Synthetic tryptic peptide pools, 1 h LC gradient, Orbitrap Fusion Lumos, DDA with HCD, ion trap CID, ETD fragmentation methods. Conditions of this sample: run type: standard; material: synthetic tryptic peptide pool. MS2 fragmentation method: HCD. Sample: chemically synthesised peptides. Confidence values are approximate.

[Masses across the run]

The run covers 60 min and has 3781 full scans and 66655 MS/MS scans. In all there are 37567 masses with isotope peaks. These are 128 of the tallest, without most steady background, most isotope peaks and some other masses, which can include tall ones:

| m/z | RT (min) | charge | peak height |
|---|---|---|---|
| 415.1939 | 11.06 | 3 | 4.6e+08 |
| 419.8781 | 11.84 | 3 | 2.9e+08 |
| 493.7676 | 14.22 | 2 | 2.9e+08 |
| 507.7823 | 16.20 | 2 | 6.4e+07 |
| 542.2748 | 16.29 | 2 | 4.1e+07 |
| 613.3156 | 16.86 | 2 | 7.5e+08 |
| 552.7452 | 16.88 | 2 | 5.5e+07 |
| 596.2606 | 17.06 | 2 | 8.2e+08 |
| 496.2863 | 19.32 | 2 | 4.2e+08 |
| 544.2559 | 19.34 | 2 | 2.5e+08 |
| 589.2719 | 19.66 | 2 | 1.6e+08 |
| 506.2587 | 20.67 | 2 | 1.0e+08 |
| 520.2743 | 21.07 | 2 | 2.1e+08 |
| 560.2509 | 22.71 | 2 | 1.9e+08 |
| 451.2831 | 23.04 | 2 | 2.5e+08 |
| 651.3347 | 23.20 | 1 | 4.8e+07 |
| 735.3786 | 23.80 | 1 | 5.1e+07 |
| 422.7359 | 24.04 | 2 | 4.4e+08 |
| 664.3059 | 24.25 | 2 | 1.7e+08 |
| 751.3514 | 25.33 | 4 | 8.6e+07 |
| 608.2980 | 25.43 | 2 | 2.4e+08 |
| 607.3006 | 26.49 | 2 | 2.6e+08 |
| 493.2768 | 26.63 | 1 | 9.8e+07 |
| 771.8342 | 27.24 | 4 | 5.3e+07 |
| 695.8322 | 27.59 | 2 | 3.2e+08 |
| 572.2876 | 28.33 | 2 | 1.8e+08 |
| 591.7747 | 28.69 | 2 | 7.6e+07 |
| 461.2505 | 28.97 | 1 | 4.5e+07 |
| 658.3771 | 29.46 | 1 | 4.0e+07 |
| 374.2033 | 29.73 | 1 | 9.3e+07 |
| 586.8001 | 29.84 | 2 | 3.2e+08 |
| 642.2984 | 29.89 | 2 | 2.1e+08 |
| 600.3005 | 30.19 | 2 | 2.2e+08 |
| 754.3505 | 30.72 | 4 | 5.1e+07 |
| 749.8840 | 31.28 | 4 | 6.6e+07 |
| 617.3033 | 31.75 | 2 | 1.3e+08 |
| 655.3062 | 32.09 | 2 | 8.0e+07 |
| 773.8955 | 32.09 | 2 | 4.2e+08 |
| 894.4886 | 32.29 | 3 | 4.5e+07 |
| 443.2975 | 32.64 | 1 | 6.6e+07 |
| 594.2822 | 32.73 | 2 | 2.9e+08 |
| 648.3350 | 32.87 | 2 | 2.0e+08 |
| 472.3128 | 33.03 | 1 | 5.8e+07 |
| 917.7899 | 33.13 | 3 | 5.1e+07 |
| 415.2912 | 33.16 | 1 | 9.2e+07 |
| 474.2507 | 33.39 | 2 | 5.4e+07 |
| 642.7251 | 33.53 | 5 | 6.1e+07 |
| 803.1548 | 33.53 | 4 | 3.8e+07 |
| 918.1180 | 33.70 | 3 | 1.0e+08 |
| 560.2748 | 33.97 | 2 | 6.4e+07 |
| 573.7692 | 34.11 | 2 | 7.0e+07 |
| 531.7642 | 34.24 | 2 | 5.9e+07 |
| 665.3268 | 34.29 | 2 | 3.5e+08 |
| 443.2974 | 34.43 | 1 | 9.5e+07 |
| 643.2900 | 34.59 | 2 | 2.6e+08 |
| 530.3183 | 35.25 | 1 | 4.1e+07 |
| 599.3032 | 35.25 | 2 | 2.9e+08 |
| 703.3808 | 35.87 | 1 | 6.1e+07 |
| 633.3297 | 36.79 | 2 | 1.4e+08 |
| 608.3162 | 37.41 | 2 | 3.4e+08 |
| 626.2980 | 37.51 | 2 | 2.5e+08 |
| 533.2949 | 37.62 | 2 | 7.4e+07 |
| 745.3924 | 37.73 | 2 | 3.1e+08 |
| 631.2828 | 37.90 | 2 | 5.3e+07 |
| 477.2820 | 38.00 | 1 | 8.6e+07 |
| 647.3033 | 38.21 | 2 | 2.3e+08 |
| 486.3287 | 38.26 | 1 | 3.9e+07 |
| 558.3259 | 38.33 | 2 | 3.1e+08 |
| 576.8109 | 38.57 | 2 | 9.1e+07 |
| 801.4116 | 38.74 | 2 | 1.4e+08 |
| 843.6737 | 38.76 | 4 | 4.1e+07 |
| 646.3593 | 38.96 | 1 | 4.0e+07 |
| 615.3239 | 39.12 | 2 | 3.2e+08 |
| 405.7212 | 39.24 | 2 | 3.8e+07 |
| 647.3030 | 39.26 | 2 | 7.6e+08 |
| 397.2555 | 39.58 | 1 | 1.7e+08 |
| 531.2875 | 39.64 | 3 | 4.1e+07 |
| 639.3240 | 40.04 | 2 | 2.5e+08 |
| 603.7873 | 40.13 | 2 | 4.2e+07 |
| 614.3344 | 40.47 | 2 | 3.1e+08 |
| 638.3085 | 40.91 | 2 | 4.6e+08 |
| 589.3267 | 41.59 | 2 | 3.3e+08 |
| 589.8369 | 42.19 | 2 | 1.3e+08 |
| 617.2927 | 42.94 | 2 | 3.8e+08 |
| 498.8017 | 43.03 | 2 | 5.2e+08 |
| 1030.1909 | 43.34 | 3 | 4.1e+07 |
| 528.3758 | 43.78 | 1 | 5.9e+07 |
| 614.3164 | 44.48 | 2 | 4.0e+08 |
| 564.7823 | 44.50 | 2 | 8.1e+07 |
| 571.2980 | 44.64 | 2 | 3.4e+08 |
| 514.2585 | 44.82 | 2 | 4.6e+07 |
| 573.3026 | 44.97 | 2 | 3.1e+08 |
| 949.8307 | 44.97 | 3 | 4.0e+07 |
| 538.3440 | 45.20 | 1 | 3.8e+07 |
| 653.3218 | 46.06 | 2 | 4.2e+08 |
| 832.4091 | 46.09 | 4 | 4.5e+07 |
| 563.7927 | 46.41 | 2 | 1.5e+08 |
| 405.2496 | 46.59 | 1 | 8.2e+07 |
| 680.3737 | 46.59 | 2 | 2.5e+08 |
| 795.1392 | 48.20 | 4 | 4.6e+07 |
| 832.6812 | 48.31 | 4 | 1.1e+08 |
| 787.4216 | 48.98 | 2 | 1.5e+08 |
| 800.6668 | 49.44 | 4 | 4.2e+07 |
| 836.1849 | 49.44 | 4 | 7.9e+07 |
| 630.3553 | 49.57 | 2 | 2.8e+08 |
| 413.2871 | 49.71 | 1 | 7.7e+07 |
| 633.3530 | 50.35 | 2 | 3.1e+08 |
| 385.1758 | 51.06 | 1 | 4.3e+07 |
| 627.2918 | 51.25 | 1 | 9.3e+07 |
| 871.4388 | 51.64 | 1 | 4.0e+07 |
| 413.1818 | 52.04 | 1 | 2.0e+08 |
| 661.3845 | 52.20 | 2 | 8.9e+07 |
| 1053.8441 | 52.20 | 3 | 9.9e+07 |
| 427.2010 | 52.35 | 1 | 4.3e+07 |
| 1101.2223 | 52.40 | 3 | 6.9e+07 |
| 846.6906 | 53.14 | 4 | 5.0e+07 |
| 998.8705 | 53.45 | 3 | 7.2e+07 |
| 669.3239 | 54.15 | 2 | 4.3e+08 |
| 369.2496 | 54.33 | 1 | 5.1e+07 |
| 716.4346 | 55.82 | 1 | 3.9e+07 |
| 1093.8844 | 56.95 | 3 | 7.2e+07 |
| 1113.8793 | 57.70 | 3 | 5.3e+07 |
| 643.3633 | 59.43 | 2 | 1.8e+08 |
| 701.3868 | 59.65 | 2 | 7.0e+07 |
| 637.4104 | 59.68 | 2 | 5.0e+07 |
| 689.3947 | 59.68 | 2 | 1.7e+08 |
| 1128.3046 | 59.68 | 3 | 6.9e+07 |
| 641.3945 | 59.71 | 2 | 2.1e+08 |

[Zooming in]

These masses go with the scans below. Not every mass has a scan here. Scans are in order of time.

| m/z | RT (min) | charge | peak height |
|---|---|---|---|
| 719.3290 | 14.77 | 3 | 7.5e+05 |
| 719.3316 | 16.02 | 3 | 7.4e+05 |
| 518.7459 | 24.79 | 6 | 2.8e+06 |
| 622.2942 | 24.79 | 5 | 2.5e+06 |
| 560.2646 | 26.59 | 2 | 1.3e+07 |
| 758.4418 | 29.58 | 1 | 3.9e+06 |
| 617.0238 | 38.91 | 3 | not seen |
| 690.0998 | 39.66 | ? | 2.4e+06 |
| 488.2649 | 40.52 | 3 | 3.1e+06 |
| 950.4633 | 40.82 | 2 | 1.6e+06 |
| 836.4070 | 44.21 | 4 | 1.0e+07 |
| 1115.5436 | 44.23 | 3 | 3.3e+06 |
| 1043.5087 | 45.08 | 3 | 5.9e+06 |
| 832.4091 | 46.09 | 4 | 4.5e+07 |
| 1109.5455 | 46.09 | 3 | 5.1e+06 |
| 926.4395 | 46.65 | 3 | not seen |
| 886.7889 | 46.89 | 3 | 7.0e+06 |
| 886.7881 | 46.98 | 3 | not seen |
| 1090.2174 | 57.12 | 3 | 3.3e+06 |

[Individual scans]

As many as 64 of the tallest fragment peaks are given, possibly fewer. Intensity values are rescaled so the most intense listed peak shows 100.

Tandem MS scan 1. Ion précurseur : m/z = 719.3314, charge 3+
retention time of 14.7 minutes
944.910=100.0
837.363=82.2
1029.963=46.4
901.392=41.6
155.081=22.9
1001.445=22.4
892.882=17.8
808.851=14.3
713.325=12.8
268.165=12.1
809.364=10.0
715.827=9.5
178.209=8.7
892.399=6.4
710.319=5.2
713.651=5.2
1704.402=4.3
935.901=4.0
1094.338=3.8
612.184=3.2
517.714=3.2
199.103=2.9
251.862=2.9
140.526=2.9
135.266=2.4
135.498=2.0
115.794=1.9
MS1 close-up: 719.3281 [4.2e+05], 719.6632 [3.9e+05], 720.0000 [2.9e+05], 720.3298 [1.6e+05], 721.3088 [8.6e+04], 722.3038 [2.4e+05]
Peptide: PGLSQGGETC(+57.02)QQGC(+57.02)PGRNPR - 0.90
Marked peaks:
944.910=100.0 "y17++"
837.363=82.2 "y15++"
1029.963=46.4 "y19++"
901.392=41.6 "y16++"
155.081=22.9 "b2"
1001.445=22.4 "y18++"
892.882=17.8 "y16-NH3++"
808.851=14.3 "y14++"
713.325=12.8 "precursor-H2O+++"
268.165=12.1 "b3"
809.364=10.0 "y14++ isotope"
715.827=9.5 "y12++"
178.209=8.7 "?"
892.399=6.4 "?"
710.319=5.2 "?"
713.651=5.2 "precursor-NH3+++"
1704.402=4.3 "?"
935.901=4.0 "y17-H2O++"
1094.338=3.8 "?"
612.184=3.2 "?"
517.714=3.2 "?"
199.103=2.9 "?"
251.862=2.9 "?"
140.526=2.9 "?"
135.266=2.4 "?"
135.498=2.0 "?"
115.794=1.9 "?"

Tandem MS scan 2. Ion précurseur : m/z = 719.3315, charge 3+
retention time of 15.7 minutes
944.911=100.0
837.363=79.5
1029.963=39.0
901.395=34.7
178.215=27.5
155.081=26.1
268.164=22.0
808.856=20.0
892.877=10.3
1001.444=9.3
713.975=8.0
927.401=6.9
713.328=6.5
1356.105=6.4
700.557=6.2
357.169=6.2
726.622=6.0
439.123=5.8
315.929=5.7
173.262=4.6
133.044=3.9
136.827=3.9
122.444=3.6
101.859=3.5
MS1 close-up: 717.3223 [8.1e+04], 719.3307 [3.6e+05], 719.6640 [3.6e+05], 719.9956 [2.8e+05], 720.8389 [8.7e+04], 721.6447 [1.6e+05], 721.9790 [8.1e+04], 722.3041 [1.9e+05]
The same precursor as scan 1. Recurring here: scan 1's b2, b3, y14++, y15++, y16++, y17++, y18++ and y19++.
Peptide: PGLSQGGETC(+57.02)QQGC(+57.02)PGRNPR - 0.90
Marked peaks:
944.911=100.0 "y17++"
837.363=79.5 "y15++"
1029.963=39.0 "y19++"
901.395=34.7 "y16++"
178.215=27.5 "?"
155.081=26.1 "b2"
268.164=22.0 "b3"
808.856=20.0 "y14++"
892.877=10.3 "y16-NH3++"
1001.444=9.3 "y18++"
713.975=8.0 "?"
927.401=6.9 "?"
713.328=6.5 "precursor-H2O+++"
1356.105=6.4 "?"
700.557=6.2 "?"
357.169=6.2 "?"
726.622=6.0 "?"
439.123=5.8 "?"
315.929=5.7 "?"
173.262=4.6 "?"
133.044=3.9 "C(cam) immonium"
136.827=3.9 "?"
122.444=3.6 "?"
101.859=3.5 "?"

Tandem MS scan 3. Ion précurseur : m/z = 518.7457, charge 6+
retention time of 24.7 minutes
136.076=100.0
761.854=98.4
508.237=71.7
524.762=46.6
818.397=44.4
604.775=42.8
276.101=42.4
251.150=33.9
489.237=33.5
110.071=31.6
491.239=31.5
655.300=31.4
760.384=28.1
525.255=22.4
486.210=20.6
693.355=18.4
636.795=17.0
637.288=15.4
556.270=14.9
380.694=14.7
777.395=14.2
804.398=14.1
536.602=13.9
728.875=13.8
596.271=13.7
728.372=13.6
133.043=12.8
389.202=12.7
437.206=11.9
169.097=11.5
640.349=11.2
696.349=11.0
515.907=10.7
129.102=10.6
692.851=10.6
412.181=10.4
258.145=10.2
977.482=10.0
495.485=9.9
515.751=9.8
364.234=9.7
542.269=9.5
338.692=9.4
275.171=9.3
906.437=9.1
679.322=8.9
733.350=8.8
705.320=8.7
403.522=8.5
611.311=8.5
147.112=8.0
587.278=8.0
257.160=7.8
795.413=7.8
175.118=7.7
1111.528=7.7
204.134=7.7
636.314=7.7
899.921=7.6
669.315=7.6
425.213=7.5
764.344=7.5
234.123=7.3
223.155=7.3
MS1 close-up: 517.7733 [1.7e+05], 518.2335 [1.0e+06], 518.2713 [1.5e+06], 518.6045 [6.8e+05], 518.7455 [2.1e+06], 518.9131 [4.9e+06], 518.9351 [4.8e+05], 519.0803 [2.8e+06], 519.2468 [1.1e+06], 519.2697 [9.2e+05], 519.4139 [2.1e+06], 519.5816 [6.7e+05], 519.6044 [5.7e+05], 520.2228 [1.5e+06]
Peptide: LHLAEHDGTHPEQGLYTC(+57.02)AAEHDLHQK - 0.99
Marked peaks:
136.076=100.0 "Y immonium"
761.854=98.4 "b14++"
508.237=71.7 "b14+++"
524.762=46.6 "y9++"
818.397=44.4 "b15++"
604.775=42.8 "?"
276.101=42.4 "?"
251.150=33.9 "b2"
489.237=33.5 "y8++"
110.071=31.6 "H immonium"
491.239=31.5 "?"
655.300=31.4 "y11++"
760.384=28.1 "y6-NH3"
525.255=22.4 "y9++ isotope"
486.210=20.6 "?"
693.355=18.4 "?"
636.795=17.0 "?"
637.288=15.4 "?"
556.270=14.9 "b10++"
380.694=14.7 "y6-NH3++"
777.395=14.2 "y6"
804.398=14.1 "?"
536.602=13.9 "?"
728.875=13.8 "?"
596.271=13.7 "y10-NH3++"
728.372=13.6 "?"
133.043=12.8 "C(cam) immonium"
389.202=12.7 "y6++"
437.206=11.9 "b8++"
169.097=11.5 "?"
640.349=11.2 "y5"
696.349=11.0 "?"
515.907=10.7 "precursor-NH3^6"
129.102=10.6 "y1-H2O"
692.851=10.6 "?"
412.181=10.4 "internal PEQG"
258.145=10.2 "y2-NH3"
977.482=10.0 "y8"
495.485=9.9 "?"
515.751=9.8 "precursor-H2O^6"
364.234=9.7 "b3"
542.269=9.5 "?"
338.692=9.4 "?"
275.171=9.3 "y2"
906.437=9.1 "y7"
679.322=8.9 "?"
733.350=8.8 "b13++"
705.320=8.7 "?"
403.522=8.5 "?"
611.311=8.5 "?"
147.112=8.0 "y1"
587.278=8.0 "?"
257.160=7.8 "y2-H2O"
795.413=7.8 "?"
175.118=7.7 "?"
1111.528=7.7 "b10"
204.134=7.7 "?"
636.314=7.7 "?"
899.921=7.6 "b16++"
669.315=7.6 "b12++"
425.213=7.5 "?"
764.344=7.5 "?"
234.123=7.3 "?"
223.155=7.3 "a2"

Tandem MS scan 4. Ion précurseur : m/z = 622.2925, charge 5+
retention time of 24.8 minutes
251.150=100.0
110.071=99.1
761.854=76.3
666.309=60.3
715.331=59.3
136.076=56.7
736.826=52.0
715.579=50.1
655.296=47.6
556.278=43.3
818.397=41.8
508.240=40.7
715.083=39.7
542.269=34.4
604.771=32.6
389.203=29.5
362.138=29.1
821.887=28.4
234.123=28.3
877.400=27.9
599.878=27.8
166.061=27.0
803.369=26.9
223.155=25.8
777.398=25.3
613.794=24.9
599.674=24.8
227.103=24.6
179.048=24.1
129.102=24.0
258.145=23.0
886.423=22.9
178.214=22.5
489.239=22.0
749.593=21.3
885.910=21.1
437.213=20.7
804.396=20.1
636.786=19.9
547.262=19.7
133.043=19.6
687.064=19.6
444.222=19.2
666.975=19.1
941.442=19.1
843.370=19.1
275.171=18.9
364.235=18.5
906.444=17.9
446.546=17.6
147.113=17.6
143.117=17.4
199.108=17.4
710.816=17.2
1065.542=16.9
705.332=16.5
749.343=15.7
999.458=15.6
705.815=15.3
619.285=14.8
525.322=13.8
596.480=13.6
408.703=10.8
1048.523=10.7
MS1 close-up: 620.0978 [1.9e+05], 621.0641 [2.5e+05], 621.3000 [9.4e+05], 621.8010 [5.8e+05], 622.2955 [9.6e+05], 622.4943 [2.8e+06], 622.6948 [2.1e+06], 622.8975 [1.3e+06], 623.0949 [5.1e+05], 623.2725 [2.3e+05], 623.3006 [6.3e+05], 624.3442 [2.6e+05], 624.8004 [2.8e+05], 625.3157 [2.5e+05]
Same neutral mass as scan 3, in a different charge state and at about the same time. Shared peaks include that scan's b15++, y1, y2, y6, y6++, y7, y8++ and y11++.
Peptide: LHLAEHDGTHPEQGLYTC(+57.02)AAEHDLHQK - 0.99
Marked peaks:
251.150=100.0 "b2"
110.071=99.1 "H immonium"
761.854=76.3 "b14++"
666.309=60.3 "y17+++"
715.331=59.3 "?"
136.076=56.7 "Y immonium"
736.826=52.0 "y12++"
715.579=50.1 "?"
655.296=47.6 "y11++"
556.278=43.3 "?"
818.397=41.8 "b15++"
508.240=40.7 "b14+++"
715.083=39.7 "?"
542.269=34.4 "?"
604.771=32.6 "?"
389.203=29.5 "y6++"
362.138=29.1 "?"
821.887=28.4 "y14++"
234.123=28.3 "?"
877.400=27.9 "y15-NH3++"
599.878=27.8 "y26^5 isotope"
166.061=27.0 "?"
803.369=26.9 "?"
223.155=25.8 "a2"
777.398=25.3 "y6"
613.794=24.9 "?"
599.674=24.8 "y26^5"
227.103=24.6 "internal PE"
179.048=24.1 "?"
129.102=24.0 "y1-H2O"
258.145=23.0 "y2-NH3"
886.423=22.9 "y15++ isotope"
178.214=22.5 "?"
489.239=22.0 "y8++"
749.593=21.3 "?"
885.910=21.1 "y15++"
437.213=20.7 "b8++"
804.396=20.1 "?"
636.786=19.9 "?"
547.262=19.7 "b10-H2O++"
133.043=19.6 "C(cam) immonium"
687.064=19.6 "?"
444.222=19.2 "?"
666.975=19.1 "?"
941.442=19.1 "b17-H2O++"
843.370=19.1 "?"
275.171=18.9 "y2"
364.235=18.5 "b3"
906.444=17.9 "y7"
446.546=17.6 "b12+++"
147.113=17.6 "y1"
143.117=17.4 "?"
199.108=17.4 "internal PE-CO"
710.816=17.2 "?"
1065.542=16.9 "?"
705.332=16.5 "?"
749.343=15.7 "?"
999.458=15.6 "?"
705.815=15.3 "?"
619.285=14.8 "?"
525.322=13.8 "y4"
596.480=13.6 "?"
408.703=10.8 "b7++"
1048.523=10.7 "y9"

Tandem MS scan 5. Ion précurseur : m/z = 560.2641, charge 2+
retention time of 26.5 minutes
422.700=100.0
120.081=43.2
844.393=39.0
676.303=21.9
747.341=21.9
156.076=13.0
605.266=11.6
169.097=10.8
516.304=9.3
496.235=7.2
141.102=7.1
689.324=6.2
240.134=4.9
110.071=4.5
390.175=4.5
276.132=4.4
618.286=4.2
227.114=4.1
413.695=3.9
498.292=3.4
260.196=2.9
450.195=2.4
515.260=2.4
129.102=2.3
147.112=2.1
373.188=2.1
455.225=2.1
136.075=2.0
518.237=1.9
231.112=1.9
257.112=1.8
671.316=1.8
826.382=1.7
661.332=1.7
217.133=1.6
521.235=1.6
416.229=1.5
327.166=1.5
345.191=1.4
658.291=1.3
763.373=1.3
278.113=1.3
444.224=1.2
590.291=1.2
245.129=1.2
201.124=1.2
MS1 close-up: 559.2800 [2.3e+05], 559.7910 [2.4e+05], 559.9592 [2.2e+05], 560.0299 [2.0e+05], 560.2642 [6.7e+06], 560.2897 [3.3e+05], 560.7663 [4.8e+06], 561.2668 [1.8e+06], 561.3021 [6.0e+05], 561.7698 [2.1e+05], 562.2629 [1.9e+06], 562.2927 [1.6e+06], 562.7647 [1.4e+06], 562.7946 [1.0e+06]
Peptide: AGFPAASQYAH - 0.99
Marked peaks:
422.700=100.0 "y8++"
120.081=43.2 "F immonium"
844.393=39.0 "y8"
676.303=21.9 "y6"
747.341=21.9 "y7"
156.076=13.0 "y1"
605.266=11.6 "y5"
169.097=10.8 "internal PA"
516.304=9.3 "?"
496.235=7.2 "y9++"
141.102=7.1 "internal PA-CO"
689.324=6.2 "?"
240.134=4.9 "internal PAA"
110.071=4.5 "H immonium"
390.175=4.5 "y3"
276.132=4.4 "b3"
618.286=4.2 "internal PAASQY"
227.114=4.1 "y2"
413.695=3.9 "y8-H2O++"
498.292=3.4 "?"
260.196=2.9 "?"
450.195=2.4 "internal ASQY"
515.260=2.4 "b6"
129.102=2.3 "?"
147.112=2.1 "?"
373.188=2.1 "b4"
455.225=2.1 "internal PAASQ"
136.075=2.0 "Y immonium"
518.237=1.9 "y4"
231.112=1.9 "?"
257.112=1.8 "?"
671.316=1.8 "?"
826.382=1.7 "y8-H2O"
661.332=1.7 "?"
217.133=1.6 "internal FP-CO"
521.235=1.6 "?"
416.229=1.5 "a5"
327.166=1.5 "internal PAAS"
345.191=1.4 "a4"
658.291=1.3 "y6-H2O"
763.373=1.3 "?"
278.113=1.3 "?"
444.224=1.2 "b5"
590.291=1.2 "?"
245.129=1.2 "internal FP"
201.124=1.2 "?"

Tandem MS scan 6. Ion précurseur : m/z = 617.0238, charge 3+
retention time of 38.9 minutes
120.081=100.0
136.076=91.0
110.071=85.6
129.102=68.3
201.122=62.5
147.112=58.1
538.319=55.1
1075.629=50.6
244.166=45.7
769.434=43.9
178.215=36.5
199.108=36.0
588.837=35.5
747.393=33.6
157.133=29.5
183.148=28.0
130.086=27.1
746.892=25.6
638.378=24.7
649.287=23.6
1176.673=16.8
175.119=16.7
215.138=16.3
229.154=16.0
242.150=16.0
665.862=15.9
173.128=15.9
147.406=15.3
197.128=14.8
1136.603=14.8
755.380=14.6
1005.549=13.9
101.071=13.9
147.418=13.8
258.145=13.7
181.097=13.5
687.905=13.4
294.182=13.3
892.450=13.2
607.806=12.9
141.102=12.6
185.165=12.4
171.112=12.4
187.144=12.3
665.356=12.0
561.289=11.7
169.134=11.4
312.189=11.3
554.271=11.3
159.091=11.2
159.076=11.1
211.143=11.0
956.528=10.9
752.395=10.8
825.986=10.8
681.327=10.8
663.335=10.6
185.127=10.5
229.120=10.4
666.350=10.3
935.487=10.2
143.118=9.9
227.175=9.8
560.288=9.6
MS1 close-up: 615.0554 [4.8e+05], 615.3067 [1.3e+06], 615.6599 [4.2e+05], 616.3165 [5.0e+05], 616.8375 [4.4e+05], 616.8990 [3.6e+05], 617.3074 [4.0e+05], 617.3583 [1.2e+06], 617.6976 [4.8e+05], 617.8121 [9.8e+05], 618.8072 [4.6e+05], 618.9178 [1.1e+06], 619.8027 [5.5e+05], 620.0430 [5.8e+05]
Peptide: PTIYVVTPTYARLVQK - 0.99
Marked peaks:
120.081=100.0 "?"
136.076=91.0 "Y immonium"
110.071=85.6 "?"
129.102=68.3 "y1-H2O"
201.122=62.5 "?"
147.112=58.1 "y1"
538.319=55.1 "y9++"
1075.629=50.6 "y9"
244.166=45.7 "y4++"
769.434=43.9 "y13++"
178.215=36.5 "?"
199.108=36.0 "b2"
588.837=35.5 "y10++"
747.393=33.6 "?"
157.133=29.5 "?"
183.148=28.0 "?"
130.086=27.1 "y1-NH3"
746.892=25.6 "?"
638.378=24.7 "y11++"
649.287=23.6 "?"
1176.673=16.8 "y10"
175.119=16.7 "?"
215.138=16.3 "?"
229.154=16.0 "?"
242.150=16.0 "?"
665.862=15.9 "?"
173.128=15.9 "?"
147.406=15.3 "?"
197.128=14.8 "?"
1136.603=14.8 "?"
755.380=14.6 "?"
1005.549=13.9 "?"
101.071=13.9 "Q immonium"
147.418=13.8 "?"
258.145=13.7 "y2-NH3"
181.097=13.5 "b2-H2O"
687.905=13.4 "y12++"
294.182=13.3 "b3-H2O"
892.450=13.2 "?"
607.806=12.9 "?"
141.102=12.6 "?"
185.165=12.4 "?"
171.112=12.4 "a2"
187.144=12.3 "?"
665.356=12.0 "?"
561.289=11.7 "?"
169.134=11.4 "?"
312.189=11.3 "b3"
554.271=11.3 "?"
159.091=11.2 "?"
159.076=11.1 "?"
211.143=11.0 "?"
956.528=10.9 "?"
752.395=10.8 "?"
825.986=10.8 "y14++"
681.327=10.8 "?"
663.335=10.6 "?"
185.127=10.5 "?"
229.120=10.4 "?"
666.350=10.3 "?"
935.487=10.2 "?"
143.118=9.9 "?"
227.175=9.8 "?"
560.288=9.6 "?"

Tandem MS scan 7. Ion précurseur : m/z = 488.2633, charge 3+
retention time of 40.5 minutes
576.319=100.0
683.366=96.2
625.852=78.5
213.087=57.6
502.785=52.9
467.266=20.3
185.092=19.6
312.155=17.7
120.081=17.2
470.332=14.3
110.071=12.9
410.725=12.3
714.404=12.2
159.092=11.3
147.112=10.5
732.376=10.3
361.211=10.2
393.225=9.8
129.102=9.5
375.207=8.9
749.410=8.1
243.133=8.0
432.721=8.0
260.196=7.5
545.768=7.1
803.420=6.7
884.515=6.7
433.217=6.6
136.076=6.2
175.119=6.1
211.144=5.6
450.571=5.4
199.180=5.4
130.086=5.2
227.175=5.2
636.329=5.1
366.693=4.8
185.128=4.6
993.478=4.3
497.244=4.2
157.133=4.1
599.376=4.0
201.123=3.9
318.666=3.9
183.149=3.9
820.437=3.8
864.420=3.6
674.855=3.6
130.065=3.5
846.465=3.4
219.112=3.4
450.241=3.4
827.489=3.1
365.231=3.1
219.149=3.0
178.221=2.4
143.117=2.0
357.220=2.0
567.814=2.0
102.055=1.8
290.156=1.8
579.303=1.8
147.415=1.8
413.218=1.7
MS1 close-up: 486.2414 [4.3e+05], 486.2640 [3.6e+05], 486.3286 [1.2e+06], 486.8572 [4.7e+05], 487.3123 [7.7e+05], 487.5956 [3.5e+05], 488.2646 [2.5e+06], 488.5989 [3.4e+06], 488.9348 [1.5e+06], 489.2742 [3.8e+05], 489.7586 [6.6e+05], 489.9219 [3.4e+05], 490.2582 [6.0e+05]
Peptide: PDVFAIAPFRSSR - 0.99
Marked peaks:
576.319=100.0 "y10++"
683.366=96.2 "y12++"
625.852=78.5 "y11++"
213.087=57.6 "b2"
502.785=52.9 "y9++"
467.266=20.3 "y8++"
185.092=19.6 "a2"
312.155=17.7 "b3"
120.081=17.2 "F immonium"
470.332=14.3 "?"
110.071=12.9 "?"
410.725=12.3 "y7++"
714.404=12.2 "?"
159.092=11.3 "?"
147.112=10.5 "?"
732.376=10.3 "y6-NH3"
361.211=10.2 "?"
393.225=9.8 "?"
129.102=9.5 "?"
375.207=8.9 "y6++"
749.410=8.1 "y6"
243.133=8.0 "?"
432.721=8.0 "?"
260.196=7.5 "?"
545.768=7.1 "?"
803.420=6.7 "y7-NH3"
884.515=6.7 "?"
433.217=6.6 "?"
136.076=6.2 "?"
175.119=6.1 "y1"
211.144=5.6 "?"
450.571=5.4 "?"
199.180=5.4 "?"
130.086=5.2 "?"
227.175=5.2 "?"
636.329=5.1 "b12-NH3++"
366.693=4.8 "y6-NH3++"
185.128=4.6 "internal AI"
993.478=4.3 "?"
497.244=4.2 "?"
157.133=4.1 "internal AI-CO"
599.376=4.0 "?"
201.123=3.9 "?"
318.666=3.9 "?"
183.149=3.9 "?"
820.437=3.8 "y7"
864.420=3.6 "?"
674.855=3.6 "y12-NH3++"
130.065=3.5 "?"
846.465=3.4 "?"
219.112=3.4 "internal FA"
450.241=3.4 "?"
827.489=3.1 "?"
365.231=3.1 "?"
219.149=3.0 "?"
178.221=2.4 "?"
143.117=2.0 "?"
357.220=2.0 "?"
567.814=2.0 "?"
102.055=1.8 "?"
290.156=1.8 "?"
579.303=1.8 "?"
147.415=1.8 "?"
413.218=1.7 "?"

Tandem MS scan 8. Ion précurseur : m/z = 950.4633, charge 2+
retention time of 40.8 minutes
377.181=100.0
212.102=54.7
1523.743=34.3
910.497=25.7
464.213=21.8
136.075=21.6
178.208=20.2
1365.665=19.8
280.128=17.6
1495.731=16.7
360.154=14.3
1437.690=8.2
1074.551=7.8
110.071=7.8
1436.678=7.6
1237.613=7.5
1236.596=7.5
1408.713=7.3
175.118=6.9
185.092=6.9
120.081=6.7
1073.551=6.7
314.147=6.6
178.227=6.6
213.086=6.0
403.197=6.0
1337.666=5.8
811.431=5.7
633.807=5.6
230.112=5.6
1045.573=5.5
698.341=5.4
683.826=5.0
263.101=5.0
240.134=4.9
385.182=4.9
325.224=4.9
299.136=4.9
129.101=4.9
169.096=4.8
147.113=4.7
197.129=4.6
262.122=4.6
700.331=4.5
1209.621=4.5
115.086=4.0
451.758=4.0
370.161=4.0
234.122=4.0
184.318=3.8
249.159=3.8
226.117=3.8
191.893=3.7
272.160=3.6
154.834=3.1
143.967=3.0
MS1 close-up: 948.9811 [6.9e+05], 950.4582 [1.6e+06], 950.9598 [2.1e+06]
Peptide: VPTERDLVYYEASPNF - 0.99
Marked peaks:
377.181=100.0 "y3"
212.102=54.7 "internal PN"
1523.743=34.3 "b13"
910.497=25.7 "b8"
464.213=21.8 "y4"
136.075=21.6 "Y immonium"
178.208=20.2 "?"
1365.665=19.8 "b11"
280.128=17.6 "y2"
1495.731=16.7 "a13"
360.154=14.3 "y3-NH3"
1437.690=8.2 "b12 isotope"
1074.551=7.8 "b9 isotope"
110.071=7.8 "?"
1436.678=7.6 "b12"
1237.613=7.5 "b10 isotope"
1236.596=7.5 "b10"
1408.713=7.3 "a12"
175.118=6.9 "?"
185.092=6.9 "internal SP"
120.081=6.7 "F immonium"
1073.551=6.7 "b9"
314.147=6.6 "?"
178.227=6.6 "?"
213.086=6.0 "?"
403.197=6.0 "?"
1337.666=5.8 "a11"
811.431=5.7 "b7"
633.807=5.6 "?"
230.112=5.6 "?"
1045.573=5.5 "a9"
698.341=5.4 "b6"
683.826=5.0 "?"
263.101=5.0 "y2-NH3"
240.134=4.9 "?"
385.182=4.9 "?"
325.224=4.9 "?"
299.136=4.9 "internal SPN"
129.101=4.9 "?"
169.096=4.8 "?"
147.113=4.7 "?"
197.129=4.6 "b2"
262.122=4.6 "y2-H2O"
700.331=4.5 "?"
1209.621=4.5 "?"
115.086=4.0 "?"
451.758=4.0 "?"
370.161=4.0 "?"
234.122=4.0 "?"
184.318=3.8 "?"
249.159=3.8 "?"
226.117=3.8 "?"
191.893=3.7 "?"
272.160=3.6 "?"
154.834=3.1 "?"
143.967=3.0 "?"

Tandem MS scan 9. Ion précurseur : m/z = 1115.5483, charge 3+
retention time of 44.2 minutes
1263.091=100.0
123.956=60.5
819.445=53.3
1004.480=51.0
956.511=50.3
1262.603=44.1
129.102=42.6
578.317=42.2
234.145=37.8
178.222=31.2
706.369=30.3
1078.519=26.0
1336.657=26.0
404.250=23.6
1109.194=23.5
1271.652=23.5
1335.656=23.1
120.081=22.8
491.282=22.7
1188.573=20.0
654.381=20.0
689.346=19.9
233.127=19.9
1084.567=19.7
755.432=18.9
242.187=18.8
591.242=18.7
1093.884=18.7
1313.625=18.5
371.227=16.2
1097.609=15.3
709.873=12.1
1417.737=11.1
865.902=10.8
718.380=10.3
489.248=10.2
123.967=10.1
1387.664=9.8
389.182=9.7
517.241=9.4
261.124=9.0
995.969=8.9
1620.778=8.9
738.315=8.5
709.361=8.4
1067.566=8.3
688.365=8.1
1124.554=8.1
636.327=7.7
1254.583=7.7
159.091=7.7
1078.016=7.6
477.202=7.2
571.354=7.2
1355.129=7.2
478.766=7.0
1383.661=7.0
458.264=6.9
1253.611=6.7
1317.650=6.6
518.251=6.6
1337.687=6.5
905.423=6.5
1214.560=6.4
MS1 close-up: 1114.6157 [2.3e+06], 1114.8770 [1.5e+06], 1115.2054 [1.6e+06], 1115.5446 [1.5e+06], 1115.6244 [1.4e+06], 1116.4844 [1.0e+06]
Peptide: LKESLM(+15.99)TPGSGAFPYQSDFWQHLQSSGLSK with an M+2 precursor - 0.98
Marked peaks:
1263.091=100.0 "b22++ isotope"
123.956=60.5 "?"
819.445=53.3 "b7"
1004.480=51.0 "y17++"
956.511=50.3 "y9"
1262.603=44.1 "b22++"
129.102=42.6 "y1-H2O"
578.317=42.2 "y6"
234.145=37.8 "y2"
178.222=31.2 "?"
706.369=30.3 "y7"
1078.519=26.0 "y18++ isotope"
1336.657=26.0 "b13 isotope"
404.250=23.6 "y4"
1109.194=23.5 "precursor-NH3+++"
1271.652=23.5 "b13-CH4SO"
1335.656=23.1 "b13"
120.081=22.8 "F immonium"
491.282=22.7 "y5"
1188.573=20.0 "b12"
654.381=20.0 "b6-CH4SO"
689.346=19.9 "y7-NH3"
233.127=19.9 "internal LM(+15.99)-CO"
1084.567=19.7 "y10"
755.432=18.9 "b7-CH4SO"
242.187=18.8 "b2"
591.242=18.7 "internal PYQSD"
1093.884=18.7 "?"
1313.625=18.5 "?"
371.227=16.2 "b3"
1097.609=15.3 "?"
709.873=12.1 "y12++ isotope"
1417.737=11.1 "y12"
865.902=10.8 "y15-NH3++"
718.380=10.3 "b6"
489.248=10.2 "?"
123.967=10.1 "?"
1387.664=9.8 "?"
389.182=9.7 "internal PYQ"
517.241=9.4 "internal PGSGAF"
261.124=9.0 "internal LM(+15.99)"
995.969=8.9 "y17-NH3++"
1620.778=8.9 "?"
738.315=8.5 "internal PYQSDF"
709.361=8.4 "y12++"
1067.566=8.3 "y10-NH3"
688.365=8.1 "y7-H2O"
1124.554=8.1 "?"
636.327=7.7 "?"
1254.583=7.7 "?"
159.091=7.7 "W immonium"
1078.016=7.6 "y18++"
477.202=7.2 "internal ESLM(+15.99)"
571.354=7.2 "b5"
1355.129=7.2 "?"
478.766=7.0 "y9++"
1383.661=7.0 "?"
458.264=6.9 "b4"
1253.611=6.7 "y11-NH3"
1317.650=6.6 "b13-H2O"
518.251=6.6 "internal PGSGAF isotope"
1337.687=6.5 "?"
905.423=6.5 "?"
1214.560=6.4 "?"

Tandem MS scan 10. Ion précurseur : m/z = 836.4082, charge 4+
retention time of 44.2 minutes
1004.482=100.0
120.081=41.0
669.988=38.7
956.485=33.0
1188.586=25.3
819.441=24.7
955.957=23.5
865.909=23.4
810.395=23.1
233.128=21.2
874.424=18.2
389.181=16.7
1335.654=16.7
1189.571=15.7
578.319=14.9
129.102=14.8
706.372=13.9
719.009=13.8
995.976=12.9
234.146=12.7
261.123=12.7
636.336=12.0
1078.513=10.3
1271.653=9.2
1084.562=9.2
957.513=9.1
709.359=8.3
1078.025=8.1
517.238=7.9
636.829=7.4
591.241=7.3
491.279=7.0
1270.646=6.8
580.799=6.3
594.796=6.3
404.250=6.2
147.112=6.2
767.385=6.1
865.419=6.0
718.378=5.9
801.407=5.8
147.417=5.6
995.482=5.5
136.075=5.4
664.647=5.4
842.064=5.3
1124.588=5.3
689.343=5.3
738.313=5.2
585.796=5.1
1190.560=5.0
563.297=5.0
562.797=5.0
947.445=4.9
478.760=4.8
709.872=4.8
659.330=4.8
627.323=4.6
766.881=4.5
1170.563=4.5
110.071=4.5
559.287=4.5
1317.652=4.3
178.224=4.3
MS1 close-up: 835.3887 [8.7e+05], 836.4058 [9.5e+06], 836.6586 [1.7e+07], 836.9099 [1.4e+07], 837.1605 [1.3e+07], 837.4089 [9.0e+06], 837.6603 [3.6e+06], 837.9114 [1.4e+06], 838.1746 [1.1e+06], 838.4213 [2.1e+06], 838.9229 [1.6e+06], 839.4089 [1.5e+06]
Peptide: LKESLM(+15.99)TPGSGAFPYQSDFWQHLQSSGLSK - 0.99
Marked peaks:
1004.482=100.0 "y17++"
120.081=41.0 "F immonium"
669.988=38.7 "y17+++"
956.485=33.0 "?"
1188.586=25.3 "b12"
819.441=24.7 "b7"
955.957=23.5 "y16++"
865.909=23.4 "y15-NH3++"
810.395=23.1 "y14++"
233.128=21.2 "internal LM(+15.99)-CO"
874.424=18.2 "y15++"
389.181=16.7 "internal PYQ"
1335.654=16.7 "b13"
1189.571=15.7 "b12 isotope"
578.319=14.9 "y6"
129.102=14.8 "y1-H2O"
706.372=13.9 "y7"
719.009=13.8 "y18+++"
995.976=12.9 "y17-NH3++"
234.146=12.7 "y2"
261.123=12.7 "internal LM(+15.99)"
636.336=12.0 "?"
1078.513=10.3 "y18++ isotope"
1271.653=9.2 "b13-CH4SO"
1084.562=9.2 "y10"
957.513=9.1 "?"
709.359=8.3 "y12++"
1078.025=8.1 "y18++"
517.238=7.9 "internal PGSGAF"
636.829=7.4 "?"
591.241=7.3 "internal PYQSD"
491.279=7.0 "y5"
1270.646=6.8 "y11"
580.799=6.3 "?"
594.796=6.3 "b12++"
404.250=6.2 "y4"
147.112=6.2 "y1"
767.385=6.1 "y13++ isotope"
865.419=6.0 "y15-H2O++"
718.378=5.9 "b6"
801.407=5.8 "b7-H2O"
147.417=5.6 "?"
995.482=5.5 "y17-H2O++"
136.075=5.4 "Y immonium"
664.647=5.4 "?"
842.064=5.3 "b22+++"
1124.588=5.3 "b12-CH4SO"
689.343=5.3 "y7-NH3"
738.313=5.2 "internal PYQSDF"
585.796=5.1 "b12-H2O++"
1190.560=5.0 "b12 2nd isotope"
563.297=5.0 "?"
562.797=5.0 "?"
947.445=4.9 "y16-NH3++"
478.760=4.8 "y9++"
709.872=4.8 "y12++ isotope"
659.330=4.8 "b13-H2O++"
627.323=4.6 "y11-NH3++"
766.881=4.5 "y13++"
1170.563=4.5 "b12-H2O"
110.071=4.5 "H immonium"
559.287=4.5 "b11++"
1317.652=4.3 "b13-H2O"
178.224=4.3 "?"

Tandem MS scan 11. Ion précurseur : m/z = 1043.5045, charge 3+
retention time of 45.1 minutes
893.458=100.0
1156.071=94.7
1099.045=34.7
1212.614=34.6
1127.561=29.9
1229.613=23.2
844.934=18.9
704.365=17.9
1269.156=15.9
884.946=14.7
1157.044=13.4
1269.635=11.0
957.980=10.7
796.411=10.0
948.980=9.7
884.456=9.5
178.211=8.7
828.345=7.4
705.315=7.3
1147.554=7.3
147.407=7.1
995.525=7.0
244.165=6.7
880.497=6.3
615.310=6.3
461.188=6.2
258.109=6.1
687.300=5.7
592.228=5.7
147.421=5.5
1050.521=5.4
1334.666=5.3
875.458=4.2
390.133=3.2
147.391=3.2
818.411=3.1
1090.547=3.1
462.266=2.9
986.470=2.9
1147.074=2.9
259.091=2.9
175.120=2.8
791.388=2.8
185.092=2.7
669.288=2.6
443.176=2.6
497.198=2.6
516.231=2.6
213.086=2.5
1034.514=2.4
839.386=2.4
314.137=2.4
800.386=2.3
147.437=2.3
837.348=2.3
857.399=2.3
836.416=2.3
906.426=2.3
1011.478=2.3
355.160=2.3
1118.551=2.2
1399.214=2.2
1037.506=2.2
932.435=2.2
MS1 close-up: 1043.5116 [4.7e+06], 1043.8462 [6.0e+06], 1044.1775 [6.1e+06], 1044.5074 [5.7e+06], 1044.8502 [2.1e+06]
Peptide: TTEEMLLGGPGQEPPPSPSLDDYVRSISR - 0.90
Marked peaks:
893.458=100.0 "y16++"
1156.071=94.7 "y22++"
1099.045=34.7 "y20++"
1212.614=34.6 "y23++"
1127.561=29.9 "y21++"
1229.613=23.2 "?"
844.934=18.9 "y15++"
704.365=17.9 "y12++"
1269.156=15.9 "y24++"
884.946=14.7 "y16-NH3++"
1157.044=13.4 "?"
1269.635=11.0 "?"
957.980=10.7 "y17++"
796.411=10.0 "y14++"
948.980=9.7 "y17-H2O++"
884.456=9.5 "y16-H2O++"
178.211=8.7 "?"
828.345=7.4 "?"
705.315=7.3 "b6"
1147.554=7.3 "y22-NH3++"
147.407=7.1 "?"
995.525=7.0 "y8"
244.165=6.7 "?"
880.497=6.3 "y7"
615.310=6.3 "?"
461.188=6.2 "b4"
258.109=6.1 "internal QE"
687.300=5.7 "b6-H2O"
592.228=5.7 "b5"
147.421=5.5 "?"
1050.521=5.4 "y19++"
1334.666=5.3 "y25++"
875.458=4.2 "?"
390.133=3.2 "internal EEM"
147.391=3.2 "?"
818.411=3.1 "b7"
1090.547=3.1 "y20-NH3++"
462.266=2.9 "y4"
986.470=2.9 "?"
1147.074=2.9 "y22-H2O++"
259.091=2.9 "internal EE"
175.120=2.8 "y1"
791.388=2.8 "?"
185.092=2.7 "b2-H2O"
669.288=2.6 "?"
443.176=2.6 "b4-H2O"
497.198=2.6 "?"
516.231=2.6 "?"
213.086=2.5 "?"
1034.514=2.4 "?"
839.386=2.4 "?"
314.137=2.4 "b3-H2O"
800.386=2.3 "b7-H2O"
147.437=2.3 "?"
837.348=2.3 "?"
857.399=2.3 "b8-H2O"
836.416=2.3 "y15-NH3++"
906.426=2.3 "?"
1011.478=2.3 "b10-H2O"
355.160=2.3 "internal QEP"
1118.551=2.2 "y21-H2O++"
1399.214=2.2 "y26++"
1037.506=2.2 "precursor-H2O+++"
932.435=2.2 "b9"

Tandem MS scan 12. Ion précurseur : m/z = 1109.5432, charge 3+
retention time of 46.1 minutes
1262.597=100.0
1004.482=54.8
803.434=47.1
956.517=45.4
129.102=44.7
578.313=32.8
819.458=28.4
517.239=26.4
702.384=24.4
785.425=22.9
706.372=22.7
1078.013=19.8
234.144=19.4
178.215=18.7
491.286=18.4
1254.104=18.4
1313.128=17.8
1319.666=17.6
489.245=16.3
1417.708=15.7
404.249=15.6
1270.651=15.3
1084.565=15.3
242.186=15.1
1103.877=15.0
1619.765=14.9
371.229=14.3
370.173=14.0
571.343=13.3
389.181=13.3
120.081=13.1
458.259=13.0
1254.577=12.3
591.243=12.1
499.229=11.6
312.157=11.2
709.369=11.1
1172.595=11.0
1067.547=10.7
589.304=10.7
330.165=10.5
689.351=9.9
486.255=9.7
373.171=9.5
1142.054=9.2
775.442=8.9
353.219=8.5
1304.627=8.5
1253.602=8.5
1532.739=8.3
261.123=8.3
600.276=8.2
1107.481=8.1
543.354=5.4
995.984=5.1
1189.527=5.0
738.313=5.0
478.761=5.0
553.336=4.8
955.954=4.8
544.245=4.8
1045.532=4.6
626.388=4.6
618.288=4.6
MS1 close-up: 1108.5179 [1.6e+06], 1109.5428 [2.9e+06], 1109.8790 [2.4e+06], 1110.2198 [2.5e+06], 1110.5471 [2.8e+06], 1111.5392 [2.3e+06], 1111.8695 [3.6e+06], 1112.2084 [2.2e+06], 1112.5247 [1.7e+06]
Against scan 10, the neutral mass is about 16.00 Da lighter. Recurring here: that scan's y7, y9++, y10, y11, y12++, y16++, y17++ and y18++. Shifted by that mass: that scan's b6 to 702.384, b7 to 803.434, b12 to 1172.595, b13 to 1319.666.
Peptide: LKESLMTPGSGAFPYQSDFWQHLQSSGLSK - 0.99
Marked peaks:
1262.597=100.0 "y23++"
1004.482=54.8 "y17++"
803.434=47.1 "b7"
956.517=45.4 "y9"
129.102=44.7 "y1-H2O"
578.313=32.8 "y6"
819.458=28.4 "y8"
517.239=26.4 "internal PGSGAF"
702.384=24.4 "b6"
785.425=22.9 "b7-H2O"
706.372=22.7 "y7"
1078.013=19.8 "y18++"
234.144=19.4 "y2"
178.215=18.7 "?"
491.286=18.4 "y5"
1254.104=18.4 "?"
1313.128=17.8 "y24++"
1319.666=17.6 "b13"
489.245=16.3 "?"
1417.708=15.7 "y12"
404.249=15.6 "y4"
1270.651=15.3 "y11"
1084.565=15.3 "y10"
242.186=15.1 "b2"
1103.877=15.0 "precursor-NH3+++"
1619.765=14.9 "y14"
371.229=14.3 "b3"
370.173=14.0 "internal PGSGA"
571.343=13.3 "b5"
389.181=13.3 "internal PYQ"
120.081=13.1 "F immonium"
458.259=13.0 "b4"
1254.577=12.3 "b22++"
591.243=12.1 "internal PYQSD"
499.229=11.6 "?"
312.157=11.2 "internal ESL-H2O"
709.369=11.1 "y12++"
1172.595=11.0 "b12"
1067.547=10.7 "y10-NH3"
589.304=10.7 "?"
330.165=10.5 "internal ESL"
689.351=9.9 "y7-NH3"
486.255=9.7 "?"
373.171=9.5 "?"
1142.054=9.2 "y20++"
775.442=8.9 "a7"
353.219=8.5 "b3-H2O"
1304.627=8.5 "?"
1253.602=8.5 "?"
1532.739=8.3 "y13"
261.123=8.3 "internal PY"
600.276=8.2 "?"
1107.481=8.1 "?"
543.354=5.4 "a5"
995.984=5.1 "?"
1189.527=5.0 "?"
738.313=5.0 "internal PYQSDF"
478.761=5.0 "y9++"
553.336=4.8 "b5-H2O"
955.954=4.8 "y16++"
544.245=4.8 "?"
1045.532=4.6 "?"
626.388=4.6 "?"
618.288=4.6 "?"

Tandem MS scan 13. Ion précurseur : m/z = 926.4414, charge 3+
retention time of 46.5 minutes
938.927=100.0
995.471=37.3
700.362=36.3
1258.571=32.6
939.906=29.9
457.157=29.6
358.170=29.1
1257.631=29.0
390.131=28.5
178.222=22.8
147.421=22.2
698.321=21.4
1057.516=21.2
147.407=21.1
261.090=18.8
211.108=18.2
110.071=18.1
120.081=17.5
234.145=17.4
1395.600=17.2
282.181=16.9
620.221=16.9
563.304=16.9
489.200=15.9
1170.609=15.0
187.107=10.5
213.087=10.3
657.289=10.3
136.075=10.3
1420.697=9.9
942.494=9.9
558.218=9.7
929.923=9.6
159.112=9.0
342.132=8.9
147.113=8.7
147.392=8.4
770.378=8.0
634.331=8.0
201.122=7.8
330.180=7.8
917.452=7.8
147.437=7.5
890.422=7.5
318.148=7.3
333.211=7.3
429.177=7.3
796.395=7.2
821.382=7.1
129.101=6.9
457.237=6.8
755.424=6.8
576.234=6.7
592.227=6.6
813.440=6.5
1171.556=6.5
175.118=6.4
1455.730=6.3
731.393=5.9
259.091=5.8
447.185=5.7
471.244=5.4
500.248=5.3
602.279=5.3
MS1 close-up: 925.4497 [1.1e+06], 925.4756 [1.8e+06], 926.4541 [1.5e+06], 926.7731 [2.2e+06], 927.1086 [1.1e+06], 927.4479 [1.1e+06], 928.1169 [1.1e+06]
Peptide: SVMEEVLIPDEDYSLDEIHTEVSK - 0.99
Marked peaks:
938.927=100.0 "y16++"
995.471=37.3 "y17++"
700.362=36.3 "y6"
1258.571=32.6 "?"
939.906=29.9 "?"
457.157=29.6 "internal PDED"
358.170=29.1 "?"
1257.631=29.0 "y11"
390.131=28.5 "internal MEE"
178.222=22.8 "?"
147.421=22.2 "?"
698.321=21.4 "?"
1057.516=21.2 "y9"
147.407=21.1 "?"
261.090=18.8 "internal ME"
211.108=18.2 "?"
110.071=18.1 "H immonium"
120.081=17.5 "?"
234.145=17.4 "y2"
1395.600=17.2 "?"
282.181=16.9 "?"
620.221=16.9 "internal PDEDY"
563.304=16.9 "y5"
489.200=15.9 "internal VMEE"
1170.609=15.0 "y10"
187.107=10.5 "b2"
213.087=10.3 "internal PD"
657.289=10.3 "b6-H2O"
136.075=10.3 "Y immonium"
1420.697=9.9 "y12"
942.494=9.9 "y8"
558.218=9.7 "b5-H2O"
929.923=9.6 "y16-H2O++"
159.112=9.0 "a2"
342.132=8.9 "internal PDE"
147.113=8.7 "y1"
147.392=8.4 "?"
770.378=8.0 "b7-H2O"
634.331=8.0 "?"
201.122=7.8 "internal SL"
330.180=7.8 "?"
917.452=7.8 "?"
147.437=7.5 "?"
890.422=7.5 "?"
318.148=7.3 "b3"
333.211=7.3 "y3"
429.177=7.3 "b4-H2O"
796.395=7.2 "?"
821.382=7.1 "?"
129.101=6.9 "y1-H2O"
457.237=6.8 "?"
755.424=6.8 "?"
576.234=6.7 "b5"
592.227=6.6 "?"
813.440=6.5 "y7"
1171.556=6.5 "?"
175.118=6.4 "?"
1455.730=6.3 "?"
731.393=5.9 "?"
259.091=5.8 "internal EE"
447.185=5.7 "?"
471.244=5.4 "internal EEVL"
500.248=5.3 "?"
602.279=5.3 "?"

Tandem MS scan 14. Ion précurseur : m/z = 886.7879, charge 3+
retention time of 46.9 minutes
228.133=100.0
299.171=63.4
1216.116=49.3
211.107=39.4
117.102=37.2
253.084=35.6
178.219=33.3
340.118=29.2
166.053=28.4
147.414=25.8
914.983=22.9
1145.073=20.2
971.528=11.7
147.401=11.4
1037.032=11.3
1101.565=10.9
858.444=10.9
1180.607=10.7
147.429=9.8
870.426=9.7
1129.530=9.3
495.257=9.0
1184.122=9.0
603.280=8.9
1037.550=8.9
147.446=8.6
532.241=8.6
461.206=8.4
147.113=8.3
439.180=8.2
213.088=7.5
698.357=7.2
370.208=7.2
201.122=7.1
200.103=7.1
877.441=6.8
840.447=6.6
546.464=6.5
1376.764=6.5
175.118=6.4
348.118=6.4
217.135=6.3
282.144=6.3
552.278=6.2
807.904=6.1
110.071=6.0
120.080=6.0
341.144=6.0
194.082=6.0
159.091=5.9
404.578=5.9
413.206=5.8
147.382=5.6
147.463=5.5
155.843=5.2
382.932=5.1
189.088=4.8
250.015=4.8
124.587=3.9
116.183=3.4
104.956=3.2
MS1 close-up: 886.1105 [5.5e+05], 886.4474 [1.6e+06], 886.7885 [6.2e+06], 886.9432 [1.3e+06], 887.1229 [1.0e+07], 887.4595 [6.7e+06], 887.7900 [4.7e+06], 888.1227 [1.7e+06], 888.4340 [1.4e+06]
Peptide: VQAASEMLLTAVQEHGAKLEIVSSM(+15.99) - 0.99
Marked peaks:
228.133=100.0 "b2"
299.171=63.4 "b3"
1216.116=49.3 "y23++"
211.107=39.4 "b2-NH3"
117.102=37.2 "?"
253.084=35.6 "y2"
178.219=33.3 "?"
340.118=29.2 "y3"
166.053=28.4 "y1"
147.414=25.8 "?"
914.983=22.9 "y17++"
1145.073=20.2 "y21++"
971.528=11.7 "y18++"
147.401=11.4 "?"
1037.032=11.3 "y19++"
1101.565=10.9 "y20++"
858.444=10.9 "y16++"
1180.607=10.7 "y22++"
147.429=9.8 "?"
870.426=9.7 "?"
1129.530=9.3 "?"
495.257=9.0 "?"
1184.122=9.0 "y23-CH4SO++"
603.280=8.9 "?"
1037.550=8.9 "y19++ isotope"
147.446=8.6 "?"
532.241=8.6 "?"
461.206=8.4 "internal SEML"
147.113=8.3 "?"
439.180=8.2 "y4"
213.088=7.5 "?"
698.357=7.2 "?"
370.208=7.2 "b4"
201.122=7.1 "?"
200.103=7.1 "internal QA"
877.441=6.8 "?"
840.447=6.6 "?"
546.464=6.5 "?"
1376.764=6.5 "?"
175.118=6.4 "?"
348.118=6.4 "internal SEM"
217.135=6.3 "?"
282.144=6.3 "b3-NH3"
552.278=6.2 "y5"
807.904=6.1 "y15++"
110.071=6.0 "H immonium"
120.080=6.0 "?"
341.144=6.0 "?"
194.082=6.0 "?"
159.091=5.9 "?"
404.578=5.9 "?"
413.206=5.8 "?"
147.382=5.6 "?"
147.463=5.5 "?"
155.843=5.2 "?"
382.932=5.1 "?"
189.088=4.8 "y2-CH4SO"
250.015=4.8 "?"
124.587=3.9 "?"
116.183=3.4 "?"
104.956=3.2 "?"

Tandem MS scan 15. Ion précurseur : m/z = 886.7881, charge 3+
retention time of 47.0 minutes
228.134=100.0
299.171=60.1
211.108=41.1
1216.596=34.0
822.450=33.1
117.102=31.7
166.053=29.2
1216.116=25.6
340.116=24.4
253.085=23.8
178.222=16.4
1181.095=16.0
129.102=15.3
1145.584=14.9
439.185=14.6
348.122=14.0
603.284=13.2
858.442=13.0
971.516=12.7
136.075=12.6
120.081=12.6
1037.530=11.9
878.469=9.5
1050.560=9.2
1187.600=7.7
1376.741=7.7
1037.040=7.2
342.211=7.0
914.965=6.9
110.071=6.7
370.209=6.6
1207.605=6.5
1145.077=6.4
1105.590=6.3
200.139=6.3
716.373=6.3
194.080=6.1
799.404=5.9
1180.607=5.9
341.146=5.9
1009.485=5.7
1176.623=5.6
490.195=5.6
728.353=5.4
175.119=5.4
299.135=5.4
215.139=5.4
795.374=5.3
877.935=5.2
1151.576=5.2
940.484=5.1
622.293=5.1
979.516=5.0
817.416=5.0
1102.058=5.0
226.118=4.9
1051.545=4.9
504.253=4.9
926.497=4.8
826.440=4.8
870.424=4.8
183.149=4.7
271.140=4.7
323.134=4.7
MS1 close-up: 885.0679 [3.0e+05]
The same precursor as scan 14 and at about the same time. The peaks in common include that scan's y4, y16++, y17++, y18++, y19++, y21++, y22++ and y23++.
Peptide: VQAASEMLLTAVQEHGAKLEIVSSM(+15.99) - 0.99
Marked peaks:
228.134=100.0 "b2"
299.171=60.1 "b3"
211.108=41.1 "b2-NH3"
1216.596=34.0 "?"
822.450=33.1 "?"
117.102=31.7 "?"
166.053=29.2 "y1"
1216.116=25.6 "y23++"
340.116=24.4 "y3"
253.085=23.8 "y2"
178.222=16.4 "?"
1181.095=16.0 "y22++ isotope"
129.102=15.3 "?"
1145.584=14.9 "y21++ isotope"
439.185=14.6 "y4"
348.122=14.0 "internal SEM"
603.284=13.2 "?"
858.442=13.0 "y16++"
971.516=12.7 "y18++"
136.075=12.6 "?"
120.081=12.6 "?"
1037.530=11.9 "y19++ isotope"
878.469=9.5 "?"
1050.560=9.2 "y10"
1187.600=7.7 "y11"
1376.741=7.7 "?"
1037.040=7.2 "y19++"
342.211=7.0 "a4"
914.965=6.9 "y17++"
110.071=6.7 "H immonium"
370.209=6.6 "b4"
1207.605=6.5 "y23-NH3++"
1145.077=6.4 "y21++"
1105.590=6.3 "?"
200.139=6.3 "a2"
716.373=6.3 "?"
194.080=6.1 "?"
799.404=5.9 "y15-NH3++"
1180.607=5.9 "y22++"
341.146=5.9 "?"
1009.485=5.7 "?"
1176.623=5.6 "?"
490.195=5.6 "?"
728.353=5.4 "?"
175.119=5.4 "?"
299.135=5.4 "?"
215.139=5.4 "internal LT"
795.374=5.3 "?"
877.935=5.2 "?"
1151.576=5.2 "?"
940.484=5.1 "?"
622.293=5.1 "?"
979.516=5.0 "?"
817.416=5.0 "?"
1102.058=5.0 "b21-NH3++"
226.118=4.9 "?"
1051.545=4.9 "?"
504.253=4.9 "?"
926.497=4.8 "?"
826.440=4.8 "y16-CH4SO++"
870.424=4.8 "?"
183.149=4.7 "?"
271.140=4.7 "internal QAA"
323.134=4.7 "?"

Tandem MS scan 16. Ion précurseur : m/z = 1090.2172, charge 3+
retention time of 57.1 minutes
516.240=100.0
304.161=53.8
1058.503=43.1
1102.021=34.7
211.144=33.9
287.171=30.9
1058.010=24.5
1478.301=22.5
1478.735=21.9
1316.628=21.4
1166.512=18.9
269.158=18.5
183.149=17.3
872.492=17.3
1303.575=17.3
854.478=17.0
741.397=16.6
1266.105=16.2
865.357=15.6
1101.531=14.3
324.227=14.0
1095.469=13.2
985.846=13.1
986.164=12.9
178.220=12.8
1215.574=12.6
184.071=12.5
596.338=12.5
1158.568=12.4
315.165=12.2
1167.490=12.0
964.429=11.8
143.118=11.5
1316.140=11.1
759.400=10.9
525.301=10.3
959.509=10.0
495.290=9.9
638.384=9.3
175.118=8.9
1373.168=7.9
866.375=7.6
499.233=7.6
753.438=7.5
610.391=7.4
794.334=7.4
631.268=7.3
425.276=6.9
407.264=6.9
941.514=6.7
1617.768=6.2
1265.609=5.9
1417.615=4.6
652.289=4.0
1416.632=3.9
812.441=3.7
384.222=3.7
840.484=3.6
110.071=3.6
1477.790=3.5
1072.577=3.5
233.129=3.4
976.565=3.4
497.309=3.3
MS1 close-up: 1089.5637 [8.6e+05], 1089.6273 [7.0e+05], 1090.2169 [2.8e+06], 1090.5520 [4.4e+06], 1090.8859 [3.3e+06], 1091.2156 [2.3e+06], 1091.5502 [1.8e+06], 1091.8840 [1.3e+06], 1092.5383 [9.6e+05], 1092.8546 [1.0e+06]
Peptide: GSGIPLLTTNLSPQC(+57.02)LSLLHAMVAYDPDER - 0.99
Marked peaks:
516.240=100.0 "y4"
304.161=53.8 "y2"
1058.503=43.1 "y18++ isotope"
1102.021=34.7 "y19++ isotope"
211.144=33.9 "internal IP"
287.171=30.9 "a4"
1058.010=24.5 "y18++"
1478.301=22.5 "?"
1478.735=21.9 "?"
1316.628=21.4 "y23++ isotope"
1166.512=18.9 "y10"
269.158=18.5 "?"
183.149=17.3 "internal IP-CO"
872.492=17.3 "?"
1303.575=17.3 "y11"
854.478=17.0 "?"
741.397=16.6 "?"
1266.105=16.2 "y22++ isotope"
865.357=15.6 "y7"
1101.531=14.3 "y19++"
324.227=14.0 "internal IPL"
1095.469=13.2 "y9"
985.846=13.1 "?"
986.164=12.9 "?"
178.220=12.8 "?"
1215.574=12.6 "?"
184.071=12.5 "b3-H2O"
596.338=12.5 "?"
1158.568=12.4 "?"
315.165=12.2 "b4"
1167.490=12.0 "?"
964.429=11.8 "y8"
143.118=11.5 "?"
1316.140=11.1 "y23++"
759.400=10.9 "?"
525.301=10.3 "b6"
959.509=10.0 "?"
495.290=9.9 "?"
638.384=9.3 "b7"
175.118=8.9 "y1"
1373.168=7.9 "?"
866.375=7.6 "y7 isotope"
499.233=7.6 "internal PQC(+57.02)L"
753.438=7.5 "?"
610.391=7.4 "a7"
794.334=7.4 "y6"
631.268=7.3 "y5"
425.276=6.9 "internal PLLT"
407.264=6.9 "?"
941.514=6.7 "?"
1617.768=6.2 "?"
1265.609=5.9 "y22++"
1417.615=4.6 "y12 isotope"
652.289=4.0 "y11++"
1416.632=3.9 "y12"
812.441=3.7 "?"
384.222=3.7 "?"
840.484=3.6 "b9"
110.071=3.6 "H immonium"
1477.790=3.5 "?"
1072.577=3.5 "?"
233.129=3.4 "?"
976.565=3.4 "?"
497.309=3.3 "a6"

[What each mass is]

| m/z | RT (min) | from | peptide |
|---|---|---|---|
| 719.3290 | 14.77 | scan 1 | PGLSQGGETC(+57.02)QQGC(+57.02)PGRNPR |
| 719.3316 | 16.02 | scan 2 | PGLSQGGETC(+57.02)QQGC(+57.02)PGRNPR |
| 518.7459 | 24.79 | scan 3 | LHLAEHDGTHPEQGLYTC(+57.02)AAEHDLHQK |
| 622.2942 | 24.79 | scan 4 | LHLAEHDGTHPEQGLYTC(+57.02)AAEHDLHQK |
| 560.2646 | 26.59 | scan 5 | AGFPAASQYAH |
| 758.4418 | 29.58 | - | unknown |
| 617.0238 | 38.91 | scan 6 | PTIYVVTPTYARLVQK |
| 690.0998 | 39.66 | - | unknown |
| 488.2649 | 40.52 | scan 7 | PDVFAIAPFRSSR |
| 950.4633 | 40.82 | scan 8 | VPTERDLVYYEASPNF |
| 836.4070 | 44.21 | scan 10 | LKESLM(+15.99)TPGSGAFPYQSDFWQHLQSSGLSK |
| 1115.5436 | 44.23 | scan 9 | LKESLM(+15.99)TPGSGAFPYQSDFWQHLQSSGLSK with an M+2 precursor |
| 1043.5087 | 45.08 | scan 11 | TTEEMLLGGPGQEPPPSPSLDDYVRSISR |
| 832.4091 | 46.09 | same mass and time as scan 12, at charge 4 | LKESLMTPGSGAFPYQSDFWQHLQSSGLSK |
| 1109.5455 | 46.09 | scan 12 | LKESLMTPGSGAFPYQSDFWQHLQSSGLSK |
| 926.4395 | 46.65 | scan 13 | SVMEEVLIPDEDYSLDEIHTEVSK |
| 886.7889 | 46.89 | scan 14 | VQAASEMLLTAVQEHGAKLEIVSSM(+15.99) |
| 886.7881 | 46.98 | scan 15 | VQAASEMLLTAVQEHGAKLEIVSSM(+15.99) |
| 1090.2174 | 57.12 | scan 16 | GSGIPLLTTNLSPQC(+57.02)LSLLHAMVAYDPDER |